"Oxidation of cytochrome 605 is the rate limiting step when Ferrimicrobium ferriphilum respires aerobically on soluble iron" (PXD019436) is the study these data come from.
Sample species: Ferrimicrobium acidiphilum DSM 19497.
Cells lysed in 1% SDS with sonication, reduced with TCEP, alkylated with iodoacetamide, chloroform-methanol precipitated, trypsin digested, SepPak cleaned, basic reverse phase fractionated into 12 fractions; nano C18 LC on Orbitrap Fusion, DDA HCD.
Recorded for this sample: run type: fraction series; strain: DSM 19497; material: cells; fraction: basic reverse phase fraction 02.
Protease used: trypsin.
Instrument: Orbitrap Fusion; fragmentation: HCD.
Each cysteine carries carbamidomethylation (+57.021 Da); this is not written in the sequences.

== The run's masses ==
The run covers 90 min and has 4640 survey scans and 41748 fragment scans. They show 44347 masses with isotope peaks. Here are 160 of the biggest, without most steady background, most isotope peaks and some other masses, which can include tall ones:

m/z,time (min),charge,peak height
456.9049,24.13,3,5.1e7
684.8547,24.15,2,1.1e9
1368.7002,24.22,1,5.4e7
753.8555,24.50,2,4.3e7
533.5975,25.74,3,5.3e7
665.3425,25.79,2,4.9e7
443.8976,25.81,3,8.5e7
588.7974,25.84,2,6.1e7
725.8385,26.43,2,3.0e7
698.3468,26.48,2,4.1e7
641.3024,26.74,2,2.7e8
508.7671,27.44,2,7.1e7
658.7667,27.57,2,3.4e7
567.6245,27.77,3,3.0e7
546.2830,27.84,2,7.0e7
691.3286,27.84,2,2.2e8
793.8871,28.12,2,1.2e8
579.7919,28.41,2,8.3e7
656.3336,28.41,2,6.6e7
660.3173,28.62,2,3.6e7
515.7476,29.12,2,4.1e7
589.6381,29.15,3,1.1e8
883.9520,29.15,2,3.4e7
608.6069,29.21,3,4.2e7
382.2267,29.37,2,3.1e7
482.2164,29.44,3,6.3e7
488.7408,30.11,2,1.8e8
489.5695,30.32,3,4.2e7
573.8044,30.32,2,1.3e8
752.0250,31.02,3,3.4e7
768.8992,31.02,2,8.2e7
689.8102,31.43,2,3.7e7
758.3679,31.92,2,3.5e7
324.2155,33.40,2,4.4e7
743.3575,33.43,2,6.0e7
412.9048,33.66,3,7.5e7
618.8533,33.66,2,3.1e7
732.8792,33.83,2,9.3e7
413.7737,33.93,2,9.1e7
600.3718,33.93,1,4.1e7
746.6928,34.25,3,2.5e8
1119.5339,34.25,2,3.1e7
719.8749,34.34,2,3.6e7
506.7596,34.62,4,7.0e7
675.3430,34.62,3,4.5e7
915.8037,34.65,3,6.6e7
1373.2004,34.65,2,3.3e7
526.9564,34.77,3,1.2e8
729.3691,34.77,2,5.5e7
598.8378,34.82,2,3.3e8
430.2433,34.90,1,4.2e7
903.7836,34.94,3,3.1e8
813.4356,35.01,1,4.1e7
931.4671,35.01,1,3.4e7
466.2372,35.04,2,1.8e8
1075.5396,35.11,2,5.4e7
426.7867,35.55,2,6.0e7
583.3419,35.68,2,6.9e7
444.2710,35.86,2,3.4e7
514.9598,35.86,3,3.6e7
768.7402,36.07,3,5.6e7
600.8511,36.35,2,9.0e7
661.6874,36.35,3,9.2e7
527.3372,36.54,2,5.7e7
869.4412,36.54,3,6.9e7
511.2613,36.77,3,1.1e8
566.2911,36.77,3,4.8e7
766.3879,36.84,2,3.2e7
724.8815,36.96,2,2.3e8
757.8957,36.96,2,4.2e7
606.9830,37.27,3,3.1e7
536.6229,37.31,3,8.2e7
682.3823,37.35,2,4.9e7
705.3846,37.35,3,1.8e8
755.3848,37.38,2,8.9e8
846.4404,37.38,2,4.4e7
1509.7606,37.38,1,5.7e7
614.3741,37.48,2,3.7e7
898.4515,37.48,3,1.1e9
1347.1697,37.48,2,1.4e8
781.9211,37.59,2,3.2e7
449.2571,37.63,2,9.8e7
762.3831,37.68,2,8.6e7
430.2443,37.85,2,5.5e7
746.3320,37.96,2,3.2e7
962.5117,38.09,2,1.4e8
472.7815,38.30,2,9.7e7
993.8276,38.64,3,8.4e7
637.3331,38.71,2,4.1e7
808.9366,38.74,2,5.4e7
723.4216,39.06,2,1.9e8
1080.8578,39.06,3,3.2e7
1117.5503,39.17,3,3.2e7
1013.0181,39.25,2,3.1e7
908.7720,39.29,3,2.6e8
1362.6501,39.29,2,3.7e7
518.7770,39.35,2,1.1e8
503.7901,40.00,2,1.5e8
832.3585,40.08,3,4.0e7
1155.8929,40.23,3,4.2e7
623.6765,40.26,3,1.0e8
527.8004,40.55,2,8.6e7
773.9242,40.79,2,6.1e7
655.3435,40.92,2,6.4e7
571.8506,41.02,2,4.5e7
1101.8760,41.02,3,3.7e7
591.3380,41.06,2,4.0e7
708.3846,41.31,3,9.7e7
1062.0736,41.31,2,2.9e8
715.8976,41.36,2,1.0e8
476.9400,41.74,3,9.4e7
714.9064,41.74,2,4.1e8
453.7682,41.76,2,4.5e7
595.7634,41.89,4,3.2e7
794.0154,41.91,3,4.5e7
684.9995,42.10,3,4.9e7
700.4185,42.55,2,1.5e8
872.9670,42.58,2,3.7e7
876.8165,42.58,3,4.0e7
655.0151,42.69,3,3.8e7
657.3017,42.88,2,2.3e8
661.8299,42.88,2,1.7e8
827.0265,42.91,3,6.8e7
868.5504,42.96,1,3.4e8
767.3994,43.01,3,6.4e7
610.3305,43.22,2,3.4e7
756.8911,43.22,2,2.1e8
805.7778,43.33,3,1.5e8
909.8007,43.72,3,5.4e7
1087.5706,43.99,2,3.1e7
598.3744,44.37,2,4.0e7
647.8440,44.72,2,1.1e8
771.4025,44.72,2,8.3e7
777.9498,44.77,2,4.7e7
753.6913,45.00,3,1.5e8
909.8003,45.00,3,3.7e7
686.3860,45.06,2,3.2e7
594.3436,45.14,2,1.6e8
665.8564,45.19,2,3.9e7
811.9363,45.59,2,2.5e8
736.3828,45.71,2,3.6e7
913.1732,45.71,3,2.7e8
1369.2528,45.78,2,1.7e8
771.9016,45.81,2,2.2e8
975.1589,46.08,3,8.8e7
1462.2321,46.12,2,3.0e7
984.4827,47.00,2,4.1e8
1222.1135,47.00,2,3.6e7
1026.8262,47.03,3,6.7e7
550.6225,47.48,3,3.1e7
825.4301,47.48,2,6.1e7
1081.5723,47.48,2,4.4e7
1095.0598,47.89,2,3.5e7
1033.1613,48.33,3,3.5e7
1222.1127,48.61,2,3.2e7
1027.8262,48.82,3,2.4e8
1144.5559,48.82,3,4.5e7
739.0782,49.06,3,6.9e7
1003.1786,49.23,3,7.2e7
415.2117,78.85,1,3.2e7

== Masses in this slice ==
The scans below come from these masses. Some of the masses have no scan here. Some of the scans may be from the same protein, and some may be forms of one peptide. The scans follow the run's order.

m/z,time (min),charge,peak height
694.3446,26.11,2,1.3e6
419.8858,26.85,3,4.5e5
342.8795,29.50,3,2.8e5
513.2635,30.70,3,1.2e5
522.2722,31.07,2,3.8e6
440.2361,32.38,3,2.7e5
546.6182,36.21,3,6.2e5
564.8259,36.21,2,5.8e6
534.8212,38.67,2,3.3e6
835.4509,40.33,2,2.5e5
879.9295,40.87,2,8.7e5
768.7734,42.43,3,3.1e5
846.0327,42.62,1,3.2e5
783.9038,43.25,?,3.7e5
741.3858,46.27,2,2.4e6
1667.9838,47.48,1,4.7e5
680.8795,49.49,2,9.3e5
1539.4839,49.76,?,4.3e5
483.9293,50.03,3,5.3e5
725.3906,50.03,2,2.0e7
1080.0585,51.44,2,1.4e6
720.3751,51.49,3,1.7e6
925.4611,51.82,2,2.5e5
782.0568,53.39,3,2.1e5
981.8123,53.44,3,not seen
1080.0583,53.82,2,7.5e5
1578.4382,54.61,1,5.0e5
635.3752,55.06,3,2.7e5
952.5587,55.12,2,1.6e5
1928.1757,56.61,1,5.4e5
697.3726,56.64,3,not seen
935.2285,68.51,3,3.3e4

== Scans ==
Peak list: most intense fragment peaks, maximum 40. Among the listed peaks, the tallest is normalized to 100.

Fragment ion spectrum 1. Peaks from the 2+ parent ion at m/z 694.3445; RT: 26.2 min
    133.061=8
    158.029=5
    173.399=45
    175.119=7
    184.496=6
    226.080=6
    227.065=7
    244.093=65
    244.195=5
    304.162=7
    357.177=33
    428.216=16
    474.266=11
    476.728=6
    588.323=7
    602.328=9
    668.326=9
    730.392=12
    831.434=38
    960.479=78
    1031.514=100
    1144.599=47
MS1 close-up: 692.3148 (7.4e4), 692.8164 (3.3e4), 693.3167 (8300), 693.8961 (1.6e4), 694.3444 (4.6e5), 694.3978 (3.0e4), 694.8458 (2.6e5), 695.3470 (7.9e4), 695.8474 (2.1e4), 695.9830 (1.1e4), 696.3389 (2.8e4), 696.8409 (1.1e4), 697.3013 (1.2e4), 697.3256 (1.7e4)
Candidate peptides:
#1 DQLAETQQGLER [near certain, 99%]
Marked peaks: y(1) = 175.119, y(2) = 304.162, y(4) = 474.266, y(5) = 602.328, y(6) = 730.392, y(7) = 831.434, y(8) = 960.479, y(9) = 1031.514, y(10) = 1144.599, b(2) = 244.093, b(3) = 357.177, b(4) = 428.216, b(2)-H2O = 226.080, b(2)-NH3 = 227.065

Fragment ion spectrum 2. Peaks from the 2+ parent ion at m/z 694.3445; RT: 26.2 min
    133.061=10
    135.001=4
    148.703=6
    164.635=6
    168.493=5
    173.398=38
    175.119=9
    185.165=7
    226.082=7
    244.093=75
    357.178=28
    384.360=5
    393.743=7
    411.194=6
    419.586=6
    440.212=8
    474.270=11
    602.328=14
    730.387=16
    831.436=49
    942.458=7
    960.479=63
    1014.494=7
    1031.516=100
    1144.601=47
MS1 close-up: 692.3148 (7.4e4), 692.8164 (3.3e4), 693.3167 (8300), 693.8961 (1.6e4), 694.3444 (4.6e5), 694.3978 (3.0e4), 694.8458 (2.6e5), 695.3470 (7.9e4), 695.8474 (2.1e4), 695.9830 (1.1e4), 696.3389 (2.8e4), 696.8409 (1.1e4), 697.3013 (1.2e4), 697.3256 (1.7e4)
Same precursor as scan 1 and at about the same time. Recurring here: scan 1's y(1), y(4), y(5), y(6), y(7), y(8), y(9) and y(10).
Candidate peptides:
#1 DQLAETQQGLER [near certain, 99%]
Marked peaks: y(1) = 175.119, y(4) = 474.270, y(5) = 602.328, y(6) = 730.387, y(7) = 831.436, y(8) = 960.479, y(9) = 1031.516, y(10) = 1144.601, b(2) = 244.093, b(3) = 357.178, y(9)-NH3 = 1014.494, b(2)-H2O = 226.082

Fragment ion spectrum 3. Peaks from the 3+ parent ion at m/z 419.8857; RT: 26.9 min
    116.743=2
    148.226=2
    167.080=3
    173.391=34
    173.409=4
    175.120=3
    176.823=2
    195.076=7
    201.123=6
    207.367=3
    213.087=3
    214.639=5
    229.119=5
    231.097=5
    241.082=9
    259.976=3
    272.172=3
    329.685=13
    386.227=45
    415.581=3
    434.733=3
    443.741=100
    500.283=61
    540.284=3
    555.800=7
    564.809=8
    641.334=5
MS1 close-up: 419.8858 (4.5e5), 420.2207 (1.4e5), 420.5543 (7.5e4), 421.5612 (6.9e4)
Candidate peptides:
#1 EELDLTERPR [near certain, 99%]
Marked peaks: y(1) = 175.120, y(2) = 272.172, y(3)++ = 214.639, y(5)++ = 329.685, y(6)++ = 386.227, y(7)++ = 443.741, y(8)++ = 500.283, y(9)++ = 564.809, y(4)-NH3 = 540.284, y(5)-NH3 = 641.334, y(7)-H2O++ = 434.733, y(9)-H2O++ = 555.800, b(2)-H2O = 241.082, a(2) = 231.097, internal LD-CO = 201.123, internal LD = 229.119

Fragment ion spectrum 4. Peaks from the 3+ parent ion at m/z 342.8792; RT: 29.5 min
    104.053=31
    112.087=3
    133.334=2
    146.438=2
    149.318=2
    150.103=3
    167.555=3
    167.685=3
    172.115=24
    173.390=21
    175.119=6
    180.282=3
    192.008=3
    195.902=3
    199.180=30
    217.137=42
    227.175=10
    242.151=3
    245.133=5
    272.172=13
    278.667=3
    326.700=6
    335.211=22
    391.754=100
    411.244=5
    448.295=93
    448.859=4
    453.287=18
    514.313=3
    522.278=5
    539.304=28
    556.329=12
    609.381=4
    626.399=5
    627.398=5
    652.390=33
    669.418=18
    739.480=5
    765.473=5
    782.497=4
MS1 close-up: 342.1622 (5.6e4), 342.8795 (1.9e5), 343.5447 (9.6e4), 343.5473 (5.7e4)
Candidate peptides:
#1 MLIIQRPR [near certain, 99%]
Marked peaks: y(1) = 175.119, y(2) = 272.172, y(4) = 556.329, y(4)++ = 278.667, y(5) = 669.418, y(5)++ = 335.211, y(6) = 782.497, y(6)++ = 391.754, y(7)++ = 448.295, b(2) = 245.133, y(3)-NH3 = 411.244, y(4)-NH3 = 539.304, y(5)-NH3 = 652.390, y(5)-NH3++ = 326.700, y(6)-NH3 = 765.473, b(4)-H2O = 453.287, a(2) = 217.137, internal LI-CO = 199.180, internal LI = 227.175, internal IQ = 242.151, imm M = 104.053, imm R-NH3 = 112.087

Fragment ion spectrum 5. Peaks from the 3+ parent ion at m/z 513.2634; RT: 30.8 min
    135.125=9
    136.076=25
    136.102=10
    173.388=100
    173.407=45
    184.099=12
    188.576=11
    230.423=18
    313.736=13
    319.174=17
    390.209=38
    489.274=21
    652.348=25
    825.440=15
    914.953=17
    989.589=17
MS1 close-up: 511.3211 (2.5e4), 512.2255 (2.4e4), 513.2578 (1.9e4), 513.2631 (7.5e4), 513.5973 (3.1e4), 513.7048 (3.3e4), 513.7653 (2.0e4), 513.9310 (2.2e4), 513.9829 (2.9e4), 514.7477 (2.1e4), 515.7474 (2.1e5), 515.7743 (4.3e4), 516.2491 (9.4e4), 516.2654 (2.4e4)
Candidate peptides:
#1 GHFVSVSTAYVAGSR [very likely, 90%]
Marked peaks: y(3) = 319.174, y(4) = 390.209, y(5) = 489.274, y(6) = 652.348, imm Y = 136.076

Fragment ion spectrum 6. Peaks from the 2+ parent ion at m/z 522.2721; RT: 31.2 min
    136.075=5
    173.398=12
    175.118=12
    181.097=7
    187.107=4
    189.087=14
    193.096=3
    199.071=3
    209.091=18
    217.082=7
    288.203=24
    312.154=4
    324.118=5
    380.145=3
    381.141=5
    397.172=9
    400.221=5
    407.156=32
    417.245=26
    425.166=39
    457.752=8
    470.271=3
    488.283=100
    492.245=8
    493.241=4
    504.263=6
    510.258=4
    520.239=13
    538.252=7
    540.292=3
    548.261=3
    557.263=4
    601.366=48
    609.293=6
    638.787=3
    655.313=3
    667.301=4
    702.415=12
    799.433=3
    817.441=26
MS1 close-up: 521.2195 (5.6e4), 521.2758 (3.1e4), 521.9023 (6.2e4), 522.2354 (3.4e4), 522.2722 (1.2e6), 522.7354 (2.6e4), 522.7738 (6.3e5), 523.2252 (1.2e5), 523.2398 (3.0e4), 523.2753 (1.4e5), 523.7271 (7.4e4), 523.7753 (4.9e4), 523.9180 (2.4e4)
Candidate peptides:
#1 EPDTLAELR [near certain, 99%]
Marked peaks: y(1) = 175.118, y(2) = 288.203, y(3) = 417.245, y(4) = 488.283, y(5) = 601.366, y(6) = 702.415, y(7) = 817.441, y(8)++ = 457.752, y(3)-NH3 = 400.221, y(4)-H2O = 470.271, y(7)-H2O = 799.433, b(2)-H2O = 209.091, b(3)-H2O = 324.118, b(4)-H2O = 425.166, b(5)-H2O = 538.252, b(6)-H2O = 609.293, internal DT-CO = 189.087, internal DT-H2O = 199.071, internal DT = 217.082

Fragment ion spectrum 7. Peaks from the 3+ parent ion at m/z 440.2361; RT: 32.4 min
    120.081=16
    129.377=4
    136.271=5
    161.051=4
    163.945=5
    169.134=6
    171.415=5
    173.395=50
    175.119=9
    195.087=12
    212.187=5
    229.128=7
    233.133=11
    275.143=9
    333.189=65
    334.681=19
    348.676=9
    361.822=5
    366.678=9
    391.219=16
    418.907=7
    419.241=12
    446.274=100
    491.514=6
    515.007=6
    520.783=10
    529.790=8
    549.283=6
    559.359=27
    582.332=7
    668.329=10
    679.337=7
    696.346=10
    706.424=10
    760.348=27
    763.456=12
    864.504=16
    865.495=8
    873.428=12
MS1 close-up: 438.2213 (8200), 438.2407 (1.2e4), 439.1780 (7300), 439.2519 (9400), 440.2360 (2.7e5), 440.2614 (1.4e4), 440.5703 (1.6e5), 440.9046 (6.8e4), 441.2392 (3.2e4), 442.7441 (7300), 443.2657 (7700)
Candidate peptides:
#1 M[Oxidation]IGHTGFIISAR [near certain, 99%]
Marked peaks: y(1) = 175.119, y(3) = 333.189, y(4) = 446.274, y(5) = 559.359, y(6) = 706.424, y(7) = 763.456, y(8) = 864.504, y(10)++ = 529.790, b(7) = 760.348, b(8) = 873.428, y(2)-NH3 = 229.128, y(10)-H2O++ = 520.783, b(6)-CH4SO = 549.283, b(7)-CH4SO = 696.346, a(2) = 233.133, precursor-CH4SO+++ = 418.907, internal GH = 195.087, imm F = 120.081

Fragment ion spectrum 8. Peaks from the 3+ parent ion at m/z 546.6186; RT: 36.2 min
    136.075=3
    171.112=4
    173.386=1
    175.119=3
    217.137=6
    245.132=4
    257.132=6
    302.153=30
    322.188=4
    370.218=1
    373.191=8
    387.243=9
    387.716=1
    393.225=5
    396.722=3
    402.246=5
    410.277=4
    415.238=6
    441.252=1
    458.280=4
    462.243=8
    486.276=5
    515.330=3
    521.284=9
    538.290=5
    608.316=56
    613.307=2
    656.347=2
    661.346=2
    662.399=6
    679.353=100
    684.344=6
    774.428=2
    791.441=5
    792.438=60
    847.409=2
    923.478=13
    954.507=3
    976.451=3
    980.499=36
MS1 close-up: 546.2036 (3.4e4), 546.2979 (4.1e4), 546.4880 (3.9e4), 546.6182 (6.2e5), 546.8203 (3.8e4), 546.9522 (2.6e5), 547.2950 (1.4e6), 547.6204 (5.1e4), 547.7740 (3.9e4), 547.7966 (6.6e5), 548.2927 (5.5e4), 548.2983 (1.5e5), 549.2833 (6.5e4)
Candidate peptides:
#1 RPSGQSAYEFLLNR [very likely, 90%]
Marked peaks: y(1) = 175.119, y(3) = 402.246, y(4) = 515.330, y(5) = 662.399, y(6) = 791.441, y(7) = 954.507, b(6) = 613.307, b(7) = 684.344, b(8) = 847.409, b(9) = 976.451, a(7) = 656.347, imm Y = 136.075
Likely co-fragmented peptide: LGMLASQAFR (2+), giving b(2) = 171.112, b(3) = 302.153, y(2) = 322.188, y(3) = 393.225, b(4) = 415.238, b(5) = 486.276, y(4) = 521.284, y(5) = 608.316, y(6) = 679.353, y(7) = 792.438, y(8) = 923.478, y(9) = 980.499

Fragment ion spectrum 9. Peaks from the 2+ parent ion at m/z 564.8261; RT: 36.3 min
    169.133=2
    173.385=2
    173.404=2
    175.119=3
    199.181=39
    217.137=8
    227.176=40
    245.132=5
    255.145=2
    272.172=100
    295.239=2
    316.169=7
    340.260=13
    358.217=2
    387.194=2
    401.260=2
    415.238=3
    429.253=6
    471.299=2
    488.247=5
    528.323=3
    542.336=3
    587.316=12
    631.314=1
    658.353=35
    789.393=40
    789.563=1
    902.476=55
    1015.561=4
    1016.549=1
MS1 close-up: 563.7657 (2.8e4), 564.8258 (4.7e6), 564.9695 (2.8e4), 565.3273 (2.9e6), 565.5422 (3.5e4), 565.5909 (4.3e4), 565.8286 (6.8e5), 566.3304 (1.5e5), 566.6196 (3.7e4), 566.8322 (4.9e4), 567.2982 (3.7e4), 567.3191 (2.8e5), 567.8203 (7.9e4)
Candidate peptides:
#1 IIIMAVTDPR [near certain, 99%]
Marked peaks: y(1) = 175.119, y(2) = 272.172, y(4) = 488.247, y(5) = 587.316, y(6) = 658.353, y(7) = 789.393, y(8) = 902.476, y(9) = 1015.561, b(2) = 227.176, b(3) = 340.260, b(4) = 471.299, b(5) = 542.336, y(2)-NH3 = 255.145, a(2) = 199.181, internal IM-CO = 217.137, internal IM = 245.132, internal IMA = 316.169, internal IIM = 358.217, internal IMAV = 415.238, internal IIMA = 429.253

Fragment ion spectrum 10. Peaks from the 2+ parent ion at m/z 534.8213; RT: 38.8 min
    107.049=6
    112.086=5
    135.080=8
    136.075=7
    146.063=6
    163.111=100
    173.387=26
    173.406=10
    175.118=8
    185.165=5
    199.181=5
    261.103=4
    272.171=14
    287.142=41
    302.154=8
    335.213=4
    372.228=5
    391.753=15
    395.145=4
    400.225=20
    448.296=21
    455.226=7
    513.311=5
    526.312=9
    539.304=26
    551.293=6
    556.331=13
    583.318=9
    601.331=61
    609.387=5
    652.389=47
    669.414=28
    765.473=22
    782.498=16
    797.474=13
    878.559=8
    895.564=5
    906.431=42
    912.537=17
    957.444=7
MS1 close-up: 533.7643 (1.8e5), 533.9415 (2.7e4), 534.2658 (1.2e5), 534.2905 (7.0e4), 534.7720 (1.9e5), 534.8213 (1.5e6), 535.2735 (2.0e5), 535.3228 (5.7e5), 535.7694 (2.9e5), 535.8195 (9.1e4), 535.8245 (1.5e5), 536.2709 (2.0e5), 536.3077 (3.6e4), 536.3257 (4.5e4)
Compared with scan 4, the neutral mass is about 42.01 Da heavier. The peaks in common include scan 4's y(1), y(2), y(4), y(5), y(5)++, y(6), y(6)++ and y(7)++. Moved by the same mass: scan 4's b(2) to 287.142.
Candidate peptides:
#1 [Acetyl]-MLIIQRPR [near certain, 99%]
Marked peaks: y(1) = 175.118, y(2) = 272.171, y(4) = 556.331, y(5) = 669.414, y(5)++ = 335.213, y(6) = 782.498, y(6)++ = 391.753, y(7)++ = 448.296, b(2) = 287.142, b(3) = 400.225, b(4) = 513.311, b(6) = 797.474, y(4)-NH3 = 539.304, y(5)-NH3 = 652.389, y(6)-NH3 = 765.473, y(7)-NH3 = 878.559, a(1) = 146.063, a(3) = 372.228, precursor-NH3++ = 526.312, imm R-NH3 = 112.086

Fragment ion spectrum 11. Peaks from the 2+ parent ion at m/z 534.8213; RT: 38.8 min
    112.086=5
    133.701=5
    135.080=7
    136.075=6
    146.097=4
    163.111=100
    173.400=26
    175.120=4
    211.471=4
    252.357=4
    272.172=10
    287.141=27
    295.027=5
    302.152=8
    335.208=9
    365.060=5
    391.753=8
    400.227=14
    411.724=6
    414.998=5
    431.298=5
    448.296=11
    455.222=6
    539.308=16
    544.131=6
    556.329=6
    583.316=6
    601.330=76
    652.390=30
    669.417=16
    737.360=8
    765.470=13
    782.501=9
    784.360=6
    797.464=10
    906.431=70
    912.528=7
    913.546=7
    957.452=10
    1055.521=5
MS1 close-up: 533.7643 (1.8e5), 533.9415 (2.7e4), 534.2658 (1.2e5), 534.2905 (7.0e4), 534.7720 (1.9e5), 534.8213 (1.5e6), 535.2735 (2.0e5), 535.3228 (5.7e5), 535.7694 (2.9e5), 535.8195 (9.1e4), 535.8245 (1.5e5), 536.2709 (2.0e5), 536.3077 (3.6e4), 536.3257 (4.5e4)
The same precursor as scan 10 and at about the same time. Recurring here: that scan's y(1), y(2), y(4), y(5), y(5)++, y(6), y(6)++ and y(7)++.
Candidate peptides:
#1 [Acetyl]-MLIIQRPR [near certain, 99%]
Marked peaks: y(1) = 175.120, y(2) = 272.172, y(4) = 556.329, y(5) = 669.417, y(5)++ = 335.208, y(6) = 782.501, y(6)++ = 391.753, y(7)++ = 448.296, b(2) = 287.141, b(3) = 400.227, b(6) = 797.464, y(4)-NH3 = 539.308, y(5)-NH3 = 652.390, y(6)-NH3 = 765.470, imm R-NH3 = 112.086

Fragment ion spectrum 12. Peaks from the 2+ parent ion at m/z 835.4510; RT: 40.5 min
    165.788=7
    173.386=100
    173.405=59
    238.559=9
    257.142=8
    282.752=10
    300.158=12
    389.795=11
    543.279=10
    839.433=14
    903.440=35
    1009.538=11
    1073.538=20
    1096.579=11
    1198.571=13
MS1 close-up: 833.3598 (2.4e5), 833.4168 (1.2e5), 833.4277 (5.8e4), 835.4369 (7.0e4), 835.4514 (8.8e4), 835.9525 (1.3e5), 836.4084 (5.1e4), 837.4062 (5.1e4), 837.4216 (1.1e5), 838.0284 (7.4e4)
Candidate peptides:
#1 DIAIALGLPM[Oxidation]TAPSGAR [toss-up, 60%]
#2 something else [toss-up, 40%]
Marked peaks: y(9) = 903.440, y(11) = 1073.538, b(3) = 300.158, y(9)-CH4SO = 839.433, y(11)-CH4SO = 1009.538

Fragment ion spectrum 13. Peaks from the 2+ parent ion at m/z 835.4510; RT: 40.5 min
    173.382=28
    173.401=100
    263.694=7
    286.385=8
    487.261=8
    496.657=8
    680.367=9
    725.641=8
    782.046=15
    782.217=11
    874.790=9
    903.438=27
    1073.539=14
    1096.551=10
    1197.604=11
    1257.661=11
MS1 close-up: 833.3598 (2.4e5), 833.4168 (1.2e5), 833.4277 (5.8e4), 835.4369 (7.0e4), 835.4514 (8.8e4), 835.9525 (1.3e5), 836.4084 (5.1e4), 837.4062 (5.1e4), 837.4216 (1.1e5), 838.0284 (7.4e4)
Candidate peptides:
#1 DIAIALGLPM[Oxidation]TAPSGAR [very likely, 90%]
Marked peaks: y(5) = 487.261, y(9) = 903.438, y(11) = 1073.539, y(13) = 1257.661

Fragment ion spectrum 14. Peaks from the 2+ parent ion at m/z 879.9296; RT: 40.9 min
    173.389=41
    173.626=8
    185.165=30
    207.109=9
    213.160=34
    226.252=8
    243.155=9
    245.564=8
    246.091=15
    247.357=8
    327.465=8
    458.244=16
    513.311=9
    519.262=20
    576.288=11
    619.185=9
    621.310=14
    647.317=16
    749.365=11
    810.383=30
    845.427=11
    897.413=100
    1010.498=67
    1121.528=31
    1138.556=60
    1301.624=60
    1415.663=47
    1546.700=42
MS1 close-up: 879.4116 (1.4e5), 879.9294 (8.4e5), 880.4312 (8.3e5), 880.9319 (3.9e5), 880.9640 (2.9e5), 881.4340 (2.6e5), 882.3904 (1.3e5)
Candidate peptides:
#1 LVMNYQLSYQDWAK [near certain, 99%]
Marked peaks: y(4) = 519.262, y(5) = 647.317, y(6) = 810.383, y(7) = 897.413, y(8) = 1010.498, y(9) = 1138.556, y(10) = 1301.624, y(11) = 1415.663, y(12) = 1546.700, b(2) = 213.160, b(4) = 458.244, b(5) = 621.310, b(6) = 749.365, y(9)-NH3 = 1121.528, b(7)-NH3 = 845.427, a(2) = 185.165, internal MN = 246.091

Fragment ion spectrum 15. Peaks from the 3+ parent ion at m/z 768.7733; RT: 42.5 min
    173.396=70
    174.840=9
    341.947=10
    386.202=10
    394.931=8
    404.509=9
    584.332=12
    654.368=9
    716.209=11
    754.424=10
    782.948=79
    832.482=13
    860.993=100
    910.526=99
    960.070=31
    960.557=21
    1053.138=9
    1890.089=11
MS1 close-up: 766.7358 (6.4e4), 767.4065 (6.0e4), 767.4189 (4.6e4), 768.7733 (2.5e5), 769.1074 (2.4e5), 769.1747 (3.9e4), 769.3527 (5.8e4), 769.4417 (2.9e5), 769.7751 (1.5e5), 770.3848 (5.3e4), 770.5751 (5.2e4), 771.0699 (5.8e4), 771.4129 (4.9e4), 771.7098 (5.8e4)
Candidate peptides:
#1 LSGQVVGVGSLIPEAIGDRPALR [very likely, 90%]
Marked peaks: y(12)++ = 654.368, y(14)++ = 754.424, y(15)++ = 782.948, y(16)++ = 832.482, y(17)++ = 860.993, y(18)++ = 910.526, y(19)++ = 960.070, b(4) = 386.202, b(6) = 584.332

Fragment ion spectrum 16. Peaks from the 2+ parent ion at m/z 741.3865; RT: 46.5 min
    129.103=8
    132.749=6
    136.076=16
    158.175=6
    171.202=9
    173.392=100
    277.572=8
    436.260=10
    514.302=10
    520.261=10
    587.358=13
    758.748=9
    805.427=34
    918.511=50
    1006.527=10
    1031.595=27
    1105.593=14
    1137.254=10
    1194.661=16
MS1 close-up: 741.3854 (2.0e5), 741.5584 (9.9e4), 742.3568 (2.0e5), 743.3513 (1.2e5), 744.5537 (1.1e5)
Candidate peptides:
#1 EGTYLLW[Dioxidation]GELLR [toss-up, 40%]
#2 something else [toss-up, 60%]
Marked peaks: y(5) = 587.358, y(6) = 805.427, y(7) = 918.511, y(8) = 1031.595, y(9) = 1194.661, imm Y = 136.076

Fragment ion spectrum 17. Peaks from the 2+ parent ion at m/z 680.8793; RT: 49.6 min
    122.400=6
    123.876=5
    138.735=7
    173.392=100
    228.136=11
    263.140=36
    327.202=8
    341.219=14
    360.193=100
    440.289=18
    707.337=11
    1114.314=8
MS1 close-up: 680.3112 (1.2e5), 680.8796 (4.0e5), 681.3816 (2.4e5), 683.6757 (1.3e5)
Candidate peptides:
#1 AGVIVLTPSYPPF [near certain, 99%]
Marked peaks: y(2) = 263.140, y(3) = 360.193, y(6) = 707.337, b(3) = 228.136, b(4) = 341.219, b(5) = 440.289

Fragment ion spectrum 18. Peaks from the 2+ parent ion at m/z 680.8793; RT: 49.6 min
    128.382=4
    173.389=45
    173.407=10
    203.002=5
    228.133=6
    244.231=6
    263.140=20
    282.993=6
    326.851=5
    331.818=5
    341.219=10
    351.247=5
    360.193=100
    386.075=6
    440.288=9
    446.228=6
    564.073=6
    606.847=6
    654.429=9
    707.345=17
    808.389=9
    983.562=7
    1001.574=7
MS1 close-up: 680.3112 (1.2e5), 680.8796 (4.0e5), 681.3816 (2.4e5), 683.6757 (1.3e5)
Same precursor as scan 17 and at about the same time. The peaks in common include scan 17's b(3), b(4), b(5), y(2), y(3) and y(6).
Candidate peptides:
#1 AGVIVLTPSYPPF [near certain, 99%]
Marked peaks: y(2) = 263.140, y(3) = 360.193, y(6) = 707.345, y(7) = 808.389, b(3) = 228.133, b(4) = 341.219, b(5) = 440.288, b(10) = 1001.574, b(10)-H2O = 983.562

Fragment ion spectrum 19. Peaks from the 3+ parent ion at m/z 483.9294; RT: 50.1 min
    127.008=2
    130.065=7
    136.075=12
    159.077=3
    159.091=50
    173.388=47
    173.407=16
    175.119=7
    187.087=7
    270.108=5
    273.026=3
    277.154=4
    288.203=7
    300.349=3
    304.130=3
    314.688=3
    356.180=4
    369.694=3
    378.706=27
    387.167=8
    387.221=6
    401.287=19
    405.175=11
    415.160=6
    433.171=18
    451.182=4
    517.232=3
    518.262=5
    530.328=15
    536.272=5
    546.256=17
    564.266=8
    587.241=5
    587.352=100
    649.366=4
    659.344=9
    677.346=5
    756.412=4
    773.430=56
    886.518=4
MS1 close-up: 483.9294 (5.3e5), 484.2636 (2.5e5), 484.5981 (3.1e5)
Candidate peptides:
#1 EGTYLLWGELLR [near certain, 99%]
Marked peaks: y(1) = 175.119, y(2) = 288.203, y(3) = 401.287, y(4) = 530.328, y(5) = 587.352, y(6) = 773.430, y(6)++ = 387.221, y(7) = 886.518, b(4) = 451.182, b(5) = 564.266, b(6) = 677.346, y(6)-NH3++ = 378.706, b(3)-H2O = 270.108, b(4)-H2O = 433.171, b(5)-H2O = 546.256, b(6)-H2O = 659.344, a(2) = 159.077, a(5) = 536.272, internal YL = 277.154, imm Y = 136.075, imm W = 159.091

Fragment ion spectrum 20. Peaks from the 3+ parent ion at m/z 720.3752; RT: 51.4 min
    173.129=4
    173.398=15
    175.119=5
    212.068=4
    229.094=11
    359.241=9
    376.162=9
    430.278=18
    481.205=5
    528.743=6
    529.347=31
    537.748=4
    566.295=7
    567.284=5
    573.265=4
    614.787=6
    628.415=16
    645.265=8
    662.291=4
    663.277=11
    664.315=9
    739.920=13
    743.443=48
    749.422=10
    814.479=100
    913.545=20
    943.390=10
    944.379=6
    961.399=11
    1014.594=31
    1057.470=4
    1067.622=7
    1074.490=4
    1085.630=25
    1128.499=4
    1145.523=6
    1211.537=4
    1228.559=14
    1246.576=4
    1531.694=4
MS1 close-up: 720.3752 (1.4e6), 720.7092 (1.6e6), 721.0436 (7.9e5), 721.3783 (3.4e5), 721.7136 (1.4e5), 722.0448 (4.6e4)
Candidate peptides:
#1 NNFGTQPN[Deamidated]SLATVADVVAALR [toss-up, 55%]
#2 NNFGTQ[Deamidated]PNSLATVADVVAALR [long shot, 35%]
Marked peaks for the first candidate: y(1) = 175.119, y(3) = 359.241, y(4) = 430.278, y(5) = 529.347, y(6) = 628.415, y(7) = 743.443, y(8) = 814.479, y(9) = 913.545, y(10) = 1014.594, y(11) = 1085.630, y(15)++ = 749.422, b(2) = 229.094, b(3) = 376.162, b(6) = 662.291, b(9) = 961.399, b(10) = 1074.490, b(11) = 1145.523, b(12) = 1246.576, b(15) = 1531.694, y(11)-H2O = 1067.622, b(2)-NH3 = 212.068, b(6)-NH3 = 645.265, b(9)-H2O = 943.390, b(9)-NH3 = 944.379, b(10)-NH3 = 1057.470, b(11)-NH3 = 1128.499, b(12)-H2O = 1228.559

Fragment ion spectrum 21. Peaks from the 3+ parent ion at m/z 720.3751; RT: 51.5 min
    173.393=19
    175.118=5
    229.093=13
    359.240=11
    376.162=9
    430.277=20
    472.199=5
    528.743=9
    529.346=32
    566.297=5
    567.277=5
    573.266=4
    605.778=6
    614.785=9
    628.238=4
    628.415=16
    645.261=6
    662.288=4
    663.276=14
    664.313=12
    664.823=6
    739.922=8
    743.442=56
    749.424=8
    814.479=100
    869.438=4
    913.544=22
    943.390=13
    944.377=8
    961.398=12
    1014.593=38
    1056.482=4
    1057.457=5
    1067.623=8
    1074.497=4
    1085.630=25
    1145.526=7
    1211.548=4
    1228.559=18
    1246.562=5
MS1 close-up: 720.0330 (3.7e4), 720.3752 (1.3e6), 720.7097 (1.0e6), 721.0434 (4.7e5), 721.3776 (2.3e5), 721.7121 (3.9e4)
Candidate peptides:
#1 NNFGTQ[Deamidated]PNSLATVADVVAALR [likely, 75%]
#2 NNFGTQPN[Deamidated]SLATVADVVAALR [long shot, 20%]
Marked peaks for the first candidate: y(1) = 175.118, y(3) = 359.240, y(4) = 430.277, y(5) = 529.346, y(6) = 628.415, y(7) = 743.442, y(8) = 814.479, y(9) = 913.544, y(10) = 1014.593, y(11) = 1085.630, b(2) = 229.093, b(3) = 376.162, b(6) = 663.276, b(9) = 961.398, b(10) = 1074.497, b(11) = 1145.526, b(12) = 1246.562, y(11)-H2O = 1067.623, y(15)-H2O++ = 739.922, b(6)-H2O = 645.261, b(9)-H2O = 943.390, b(9)-NH3 = 944.377, b(10)-H2O = 1056.482, b(10)-NH3 = 1057.457, b(12)-H2O = 1228.559

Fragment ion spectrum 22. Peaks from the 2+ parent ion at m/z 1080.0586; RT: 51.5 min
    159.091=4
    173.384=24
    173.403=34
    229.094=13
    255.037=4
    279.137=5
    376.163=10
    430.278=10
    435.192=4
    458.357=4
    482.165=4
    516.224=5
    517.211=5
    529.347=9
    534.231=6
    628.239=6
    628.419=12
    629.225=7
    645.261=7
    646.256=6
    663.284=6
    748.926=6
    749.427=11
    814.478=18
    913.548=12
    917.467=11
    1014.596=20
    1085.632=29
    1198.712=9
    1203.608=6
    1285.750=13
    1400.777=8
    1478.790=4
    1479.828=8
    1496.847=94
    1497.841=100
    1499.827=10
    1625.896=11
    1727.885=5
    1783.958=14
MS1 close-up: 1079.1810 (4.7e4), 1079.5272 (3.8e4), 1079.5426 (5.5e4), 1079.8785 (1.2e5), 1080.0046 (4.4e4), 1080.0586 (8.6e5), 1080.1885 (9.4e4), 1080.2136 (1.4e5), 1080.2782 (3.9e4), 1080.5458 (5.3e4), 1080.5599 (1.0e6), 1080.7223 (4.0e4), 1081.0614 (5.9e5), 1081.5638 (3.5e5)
Candidate peptides:
#1 NNFGTQ[Deamidated]PNSLATVADVVAALR [very likely, 95%]
#2 NNFGTQPN[Deamidated]SLATVADVVAALR [long shot, 5%]
Marked peaks for the first candidate: y(4) = 430.278, y(5) = 529.347, y(6) = 628.419, y(8) = 814.478, y(9) = 913.548, y(10) = 1014.596, y(11) = 1085.632, y(12) = 1198.712, y(13) = 1285.750, y(15) = 1496.847, y(15)++ = 748.926, y(16) = 1625.896, y(18) = 1783.958, b(2) = 229.094, b(3) = 376.163, b(5) = 534.231, y(15)-NH3 = 1479.828, b(5)-H2O = 516.224, b(6)-H2O = 645.261, internal FGTQ[Deamidated] = 435.192, y(15) isotope = 1497.841

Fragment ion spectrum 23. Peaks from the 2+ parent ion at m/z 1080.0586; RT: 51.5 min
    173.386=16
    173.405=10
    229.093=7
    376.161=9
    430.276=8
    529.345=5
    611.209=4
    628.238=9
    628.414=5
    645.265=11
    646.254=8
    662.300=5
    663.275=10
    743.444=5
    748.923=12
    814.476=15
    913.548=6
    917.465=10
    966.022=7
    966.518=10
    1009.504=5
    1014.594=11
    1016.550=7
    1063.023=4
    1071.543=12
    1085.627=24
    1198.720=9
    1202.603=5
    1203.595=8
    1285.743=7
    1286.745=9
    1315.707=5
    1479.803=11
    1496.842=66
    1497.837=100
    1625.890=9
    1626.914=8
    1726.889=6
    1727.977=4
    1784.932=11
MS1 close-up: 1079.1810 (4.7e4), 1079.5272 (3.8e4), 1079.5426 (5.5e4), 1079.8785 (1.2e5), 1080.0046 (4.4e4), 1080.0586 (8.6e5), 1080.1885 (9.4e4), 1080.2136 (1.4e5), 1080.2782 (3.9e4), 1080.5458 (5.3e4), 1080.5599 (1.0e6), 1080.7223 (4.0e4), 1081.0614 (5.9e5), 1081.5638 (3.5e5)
The same precursor as scan 22 and at about the same time. The peaks in common include that scan's y(9), y(10), y(11), y(12), y(13), y(15), y(15)++ and y(16).
Candidate peptides:
#1 NNFGTQ[Deamidated]PNSLATVADVVAALR [near certain, 99%]
Marked peaks: y(4) = 430.276, y(5) = 529.345, y(6) = 628.414, y(7) = 743.444, y(8) = 814.476, y(9) = 913.548, y(10) = 1014.594, y(11) = 1085.627, y(12) = 1198.720, y(13) = 1285.743, y(15) = 1496.842, y(15)++ = 748.923, y(16) = 1625.890, y(19)++ = 966.022, b(2) = 229.093, b(3) = 376.161, b(6) = 663.275, y(15)-NH3 = 1479.803, b(6)-H2O = 645.265, b(6)-NH3 = 646.254, precursor-NH3++ = 1071.543, y(19)++ isotope = 966.518, y(13) isotope = 1286.745, y(15) isotope = 1497.837

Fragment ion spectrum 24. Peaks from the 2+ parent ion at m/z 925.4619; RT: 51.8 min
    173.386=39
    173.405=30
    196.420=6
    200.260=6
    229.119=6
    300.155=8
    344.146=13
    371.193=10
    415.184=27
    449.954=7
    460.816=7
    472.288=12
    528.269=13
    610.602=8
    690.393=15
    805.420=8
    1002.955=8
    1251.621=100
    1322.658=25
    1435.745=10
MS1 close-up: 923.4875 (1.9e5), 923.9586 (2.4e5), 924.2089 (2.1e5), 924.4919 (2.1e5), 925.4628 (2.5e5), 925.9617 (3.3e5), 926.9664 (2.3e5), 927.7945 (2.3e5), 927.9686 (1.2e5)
Candidate peptides:
#1 DIDALAPYWDAFPSLR [near certain, 99%]
Marked peaks: y(4) = 472.288, y(6) = 690.393, y(7) = 805.420, y(10) = 1251.621, y(11) = 1322.658, y(12) = 1435.745, b(2) = 229.119, b(3) = 344.146, b(4) = 415.184, b(5) = 528.269, internal IDA = 300.155, internal DALA = 371.193

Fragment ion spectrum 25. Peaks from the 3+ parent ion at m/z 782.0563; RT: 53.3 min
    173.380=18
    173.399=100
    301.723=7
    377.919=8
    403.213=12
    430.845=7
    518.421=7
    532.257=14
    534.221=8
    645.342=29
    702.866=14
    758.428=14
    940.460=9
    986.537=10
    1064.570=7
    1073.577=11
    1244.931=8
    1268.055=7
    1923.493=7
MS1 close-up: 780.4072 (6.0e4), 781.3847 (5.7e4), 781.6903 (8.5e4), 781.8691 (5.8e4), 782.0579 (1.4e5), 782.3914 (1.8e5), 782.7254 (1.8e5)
Candidate peptides:
#1 SGSEFVVYAPSFSDIILEMPR [very likely, 90%]
Marked peaks: y(3) = 403.213, y(4) = 532.257, y(5) = 645.342, y(6) = 758.428, y(8) = 986.537, y(9) = 1073.577, y(12)++ = 702.866, internal PSFSD = 534.221

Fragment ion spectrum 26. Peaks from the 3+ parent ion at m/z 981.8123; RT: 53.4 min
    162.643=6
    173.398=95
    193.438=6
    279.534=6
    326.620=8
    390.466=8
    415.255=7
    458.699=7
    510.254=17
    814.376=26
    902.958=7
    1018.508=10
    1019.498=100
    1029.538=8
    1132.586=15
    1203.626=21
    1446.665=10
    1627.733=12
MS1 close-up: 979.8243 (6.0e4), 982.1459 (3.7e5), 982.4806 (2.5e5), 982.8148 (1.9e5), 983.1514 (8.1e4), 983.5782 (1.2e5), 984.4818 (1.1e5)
Candidate peptides:
#1 YFSENPLYDEIGQAIAIPEWTYPAR [toss-up, 60%]
#2 something else [toss-up, 40%]
Marked peaks: y(8) = 1019.498, y(8)++ = 510.254, y(9) = 1132.586, y(10) = 1203.626, b(14) = 1627.733

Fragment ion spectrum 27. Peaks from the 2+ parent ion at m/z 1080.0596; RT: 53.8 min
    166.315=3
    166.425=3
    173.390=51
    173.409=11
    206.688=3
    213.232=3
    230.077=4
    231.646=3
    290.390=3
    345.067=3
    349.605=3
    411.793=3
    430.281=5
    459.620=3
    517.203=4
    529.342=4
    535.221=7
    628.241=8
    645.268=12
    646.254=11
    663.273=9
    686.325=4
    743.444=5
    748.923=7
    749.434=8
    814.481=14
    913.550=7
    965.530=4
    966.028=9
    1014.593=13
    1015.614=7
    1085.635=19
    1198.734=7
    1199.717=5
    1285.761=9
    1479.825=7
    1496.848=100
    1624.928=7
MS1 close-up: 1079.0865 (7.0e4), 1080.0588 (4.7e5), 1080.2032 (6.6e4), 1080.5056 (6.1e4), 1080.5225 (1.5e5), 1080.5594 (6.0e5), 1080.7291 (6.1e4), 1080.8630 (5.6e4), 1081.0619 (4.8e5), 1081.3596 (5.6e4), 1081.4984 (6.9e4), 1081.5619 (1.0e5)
The same precursor as scan 22, but 2 min later. A modification may sit on another residue here, which would move the fragments between the two sites. The peaks in common include that scan's y(8), y(9), y(10), y(11), y(12), y(13), y(15) and y(15)++.
Candidate peptides:
#1 NN[Deamidated]FGTQPNSLATVADVVAALR [toss-up, 60%]
#2 N[Deamidated]NFGTQPNSLATVADVVAALR [toss-up, 40%]
Marked peaks for the first candidate: y(4) = 430.281, y(5) = 529.342, y(7) = 743.444, y(8) = 814.481, y(9) = 913.550, y(10) = 1014.593, y(11) = 1085.635, y(12) = 1198.734, y(13) = 1285.761, y(15) = 1496.848, y(15)++ = 748.923, y(16) = 1624.928, y(19)++ = 965.530, b(2) = 230.077, b(5) = 535.221, b(6) = 663.273, y(15)-NH3 = 1479.825, b(5)-H2O = 517.203, b(6)-H2O = 645.268, b(6)-NH3 = 646.254

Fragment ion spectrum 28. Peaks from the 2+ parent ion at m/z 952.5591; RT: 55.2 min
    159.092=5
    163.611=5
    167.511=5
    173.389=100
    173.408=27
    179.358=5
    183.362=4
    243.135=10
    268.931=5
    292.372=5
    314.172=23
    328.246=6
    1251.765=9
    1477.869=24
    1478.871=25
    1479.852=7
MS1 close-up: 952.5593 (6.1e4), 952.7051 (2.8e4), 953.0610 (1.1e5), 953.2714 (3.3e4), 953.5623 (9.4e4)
Candidate peptides:
#1 LEALPEPVDLVIIAVNAK [toss-up, 60%]
#2 something else [toss-up, 40%]
Marked peaks: y(12) = 1251.765, y(14) = 1477.869, b(2) = 243.135, b(3) = 314.172, y(14) isotope = 1478.871

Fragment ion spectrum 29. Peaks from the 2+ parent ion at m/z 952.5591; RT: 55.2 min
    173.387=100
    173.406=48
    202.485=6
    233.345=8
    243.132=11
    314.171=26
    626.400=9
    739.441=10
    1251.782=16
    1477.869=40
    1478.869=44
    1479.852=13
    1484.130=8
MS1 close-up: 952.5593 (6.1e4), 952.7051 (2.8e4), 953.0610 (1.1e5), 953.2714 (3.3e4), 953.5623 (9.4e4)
Candidate peptides:
#1 LEALPEPVDLVIIAVNAK [toss-up, 60%]
#2 something else [toss-up, 40%]
Marked peaks: y(12) = 1251.782, y(14) = 1477.869, y(14)++ = 739.441, b(2) = 243.132, b(3) = 314.171, y(14) isotope = 1478.869

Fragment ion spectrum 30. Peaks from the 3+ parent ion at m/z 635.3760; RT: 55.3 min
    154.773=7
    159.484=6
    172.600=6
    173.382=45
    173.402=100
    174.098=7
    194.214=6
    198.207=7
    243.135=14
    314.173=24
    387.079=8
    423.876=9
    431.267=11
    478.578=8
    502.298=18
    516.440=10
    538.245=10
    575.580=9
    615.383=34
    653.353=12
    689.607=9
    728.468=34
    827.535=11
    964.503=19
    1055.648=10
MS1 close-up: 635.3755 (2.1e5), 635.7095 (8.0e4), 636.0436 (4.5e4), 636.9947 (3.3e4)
Candidate peptides:
#1 LEALPEPVDLVIIAVNAK [near certain, 99%]
Marked peaks: y(4) = 431.267, y(5) = 502.298, y(6) = 615.383, y(7) = 728.468, y(8) = 827.535, y(10) = 1055.648, b(2) = 243.135, b(3) = 314.173, b(6) = 653.353, b(9) = 964.503

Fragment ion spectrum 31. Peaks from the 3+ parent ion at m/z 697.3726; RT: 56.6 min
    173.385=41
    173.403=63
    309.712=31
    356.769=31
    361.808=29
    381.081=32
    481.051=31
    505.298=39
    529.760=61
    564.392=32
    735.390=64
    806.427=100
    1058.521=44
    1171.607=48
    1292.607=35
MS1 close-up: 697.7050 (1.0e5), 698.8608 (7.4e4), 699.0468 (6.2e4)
Candidate peptides:
#1 TPGDDFALAIGILATESGITK [very likely, 90%]
Marked peaks: y(5) = 505.298, y(7) = 735.390, y(8) = 806.427, b(11) = 1058.521, b(12) = 1171.607

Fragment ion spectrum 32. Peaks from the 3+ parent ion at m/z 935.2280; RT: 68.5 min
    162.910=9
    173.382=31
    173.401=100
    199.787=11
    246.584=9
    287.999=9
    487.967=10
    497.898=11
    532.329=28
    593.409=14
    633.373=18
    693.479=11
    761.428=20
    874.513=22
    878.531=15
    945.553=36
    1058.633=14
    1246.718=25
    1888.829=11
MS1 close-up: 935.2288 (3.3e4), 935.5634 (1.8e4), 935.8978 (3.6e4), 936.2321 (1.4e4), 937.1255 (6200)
Candidate peptides:
#1 VLPLVAVGEPIAAITISTLALQTPLFR [very likely, 90%]
Marked peaks: y(4) = 532.329, y(5) = 633.373, y(6) = 761.428, y(7) = 874.513, y(8) = 945.553, y(9) = 1058.633, y(11) = 1246.718, b(6) = 593.409, b(9) = 878.531

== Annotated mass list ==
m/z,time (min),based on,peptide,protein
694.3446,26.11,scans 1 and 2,DQLAETQQGLER,Short chain dehydrogenase (A0A0D8FU45)
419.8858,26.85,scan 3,EELDLTERPR,rpoA
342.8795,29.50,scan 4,MLIIQRPR,rpoA
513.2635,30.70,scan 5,GHFVSVSTAYVAGSR,Short chain dehydrogenase (A0A0D8FU45)
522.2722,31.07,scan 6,EPDTLAELR,Short chain dehydrogenase (A0A0D8FU45)
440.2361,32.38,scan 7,M[Oxidation]IGHTGFIISAR,trmI
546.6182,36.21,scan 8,RPSGQSAYEFLLNR,patB
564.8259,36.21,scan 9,IIIMAVTDPR,patB
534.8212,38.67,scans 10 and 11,[Acetyl]-MLIIQRPR,rpoA
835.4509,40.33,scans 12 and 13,DIAIALGLPM[Oxidation]TAPSGAR,Acetyltransferase Pat (A0A0D8FS62)
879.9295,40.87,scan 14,LVMNYQLSYQDWAK,patB
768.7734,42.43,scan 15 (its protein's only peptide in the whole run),LSGQVVGVGSLIPEAIGDRPALR,Acetyltransferase (GNAT) family protein (A0A0D8FSV2) (rests on one peptide)
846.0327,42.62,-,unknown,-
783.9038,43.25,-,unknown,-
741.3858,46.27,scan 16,EGTYLLW[Dioxidation]GELLR (only a guess),"patB, if the peptide is right"
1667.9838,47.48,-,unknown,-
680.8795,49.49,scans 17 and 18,AGVIVLTPSYPPF,patB
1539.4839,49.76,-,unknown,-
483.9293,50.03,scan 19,EGTYLLWGELLR,patB
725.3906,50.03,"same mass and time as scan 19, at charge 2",EGTYLLWGELLR,patB
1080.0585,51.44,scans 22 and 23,NNFGTQ[Deamidated]PNSLATVADVVAALR,patB
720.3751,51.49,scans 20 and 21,NNFGTQ[Deamidated]PNSLATVADVVAALR (site uncertain),patB
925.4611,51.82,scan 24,DIDALAPYWDAFPSLR,hsdM
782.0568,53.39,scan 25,SGSEFVVYAPSFSDIILEMPR,trmI
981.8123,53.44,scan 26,YFSENPLYDEIGQAIAIPEWTYPAR (uncertain),"Short chain dehydrogenase (A0A0D8FU45), if the peptide is right"
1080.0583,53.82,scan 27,NN[Deamidated]FGTQPNSLATVADVVAALR (site uncertain),patB
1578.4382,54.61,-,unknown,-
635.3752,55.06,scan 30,LEALPEPVDLVIIAVNAK,Acetyltransferase Pat (A0A0D8FS62)
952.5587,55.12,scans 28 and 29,LEALPEPVDLVIIAVNAK (uncertain),"Acetyltransferase Pat (A0A0D8FS62), if the peptide is right"
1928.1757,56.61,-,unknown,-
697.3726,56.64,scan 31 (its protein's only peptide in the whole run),TPGDDFALAIGILATESGITK,fdhD (rests on one peptide)
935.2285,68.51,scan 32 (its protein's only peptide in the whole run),VLPLVAVGEPIAAITISTLALQTPLFR,EamA-like transporter family protein (A0A0D8FUB8) (rests on one peptide)

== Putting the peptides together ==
- Scans 1, 2, 5 and 6: 3 peptides of Short chain dehydrogenase (FEAC_14400, A0A0D8FU45). These scans cover residues 153-167, 207-215 and 439-450 of its 774 residues. Scan 26 may belong here too.
- Scans 3, 4, 10 and 11: 2 peptides of DNA-directed RNA polymerase subunit alpha (rpoA, A0A0D8FWV2). These scans cover residues 1-8 and 252-261 of its 312 residues.
- Scans 7 and 25: 2 peptides of tRNA (adenine(58)-N(1))-methyltransferase TrmI (trmI, A0A0D8FX65). These scans cover residues 59-79 and 245-256 of its 269 residues.
- Scans 8, 9, 14, 17, 18, 19, 20, 21, 22, 23 and 27: 6 peptides of cysteine-S-conjugate beta-lyase (patB, A0A0D8FX10). These scans cover residues 67-124 and 320-345 of its 389 residues. Scan 16 may belong here too.
- Scans 13 and 30: 2 peptides of Acetyltransferase Pat (FEAC_21050, A0A0D8FS62). These scans cover residues 251-268 and 692-708 of its 849 residues. Scans 12, 28 and 29 may belong here too.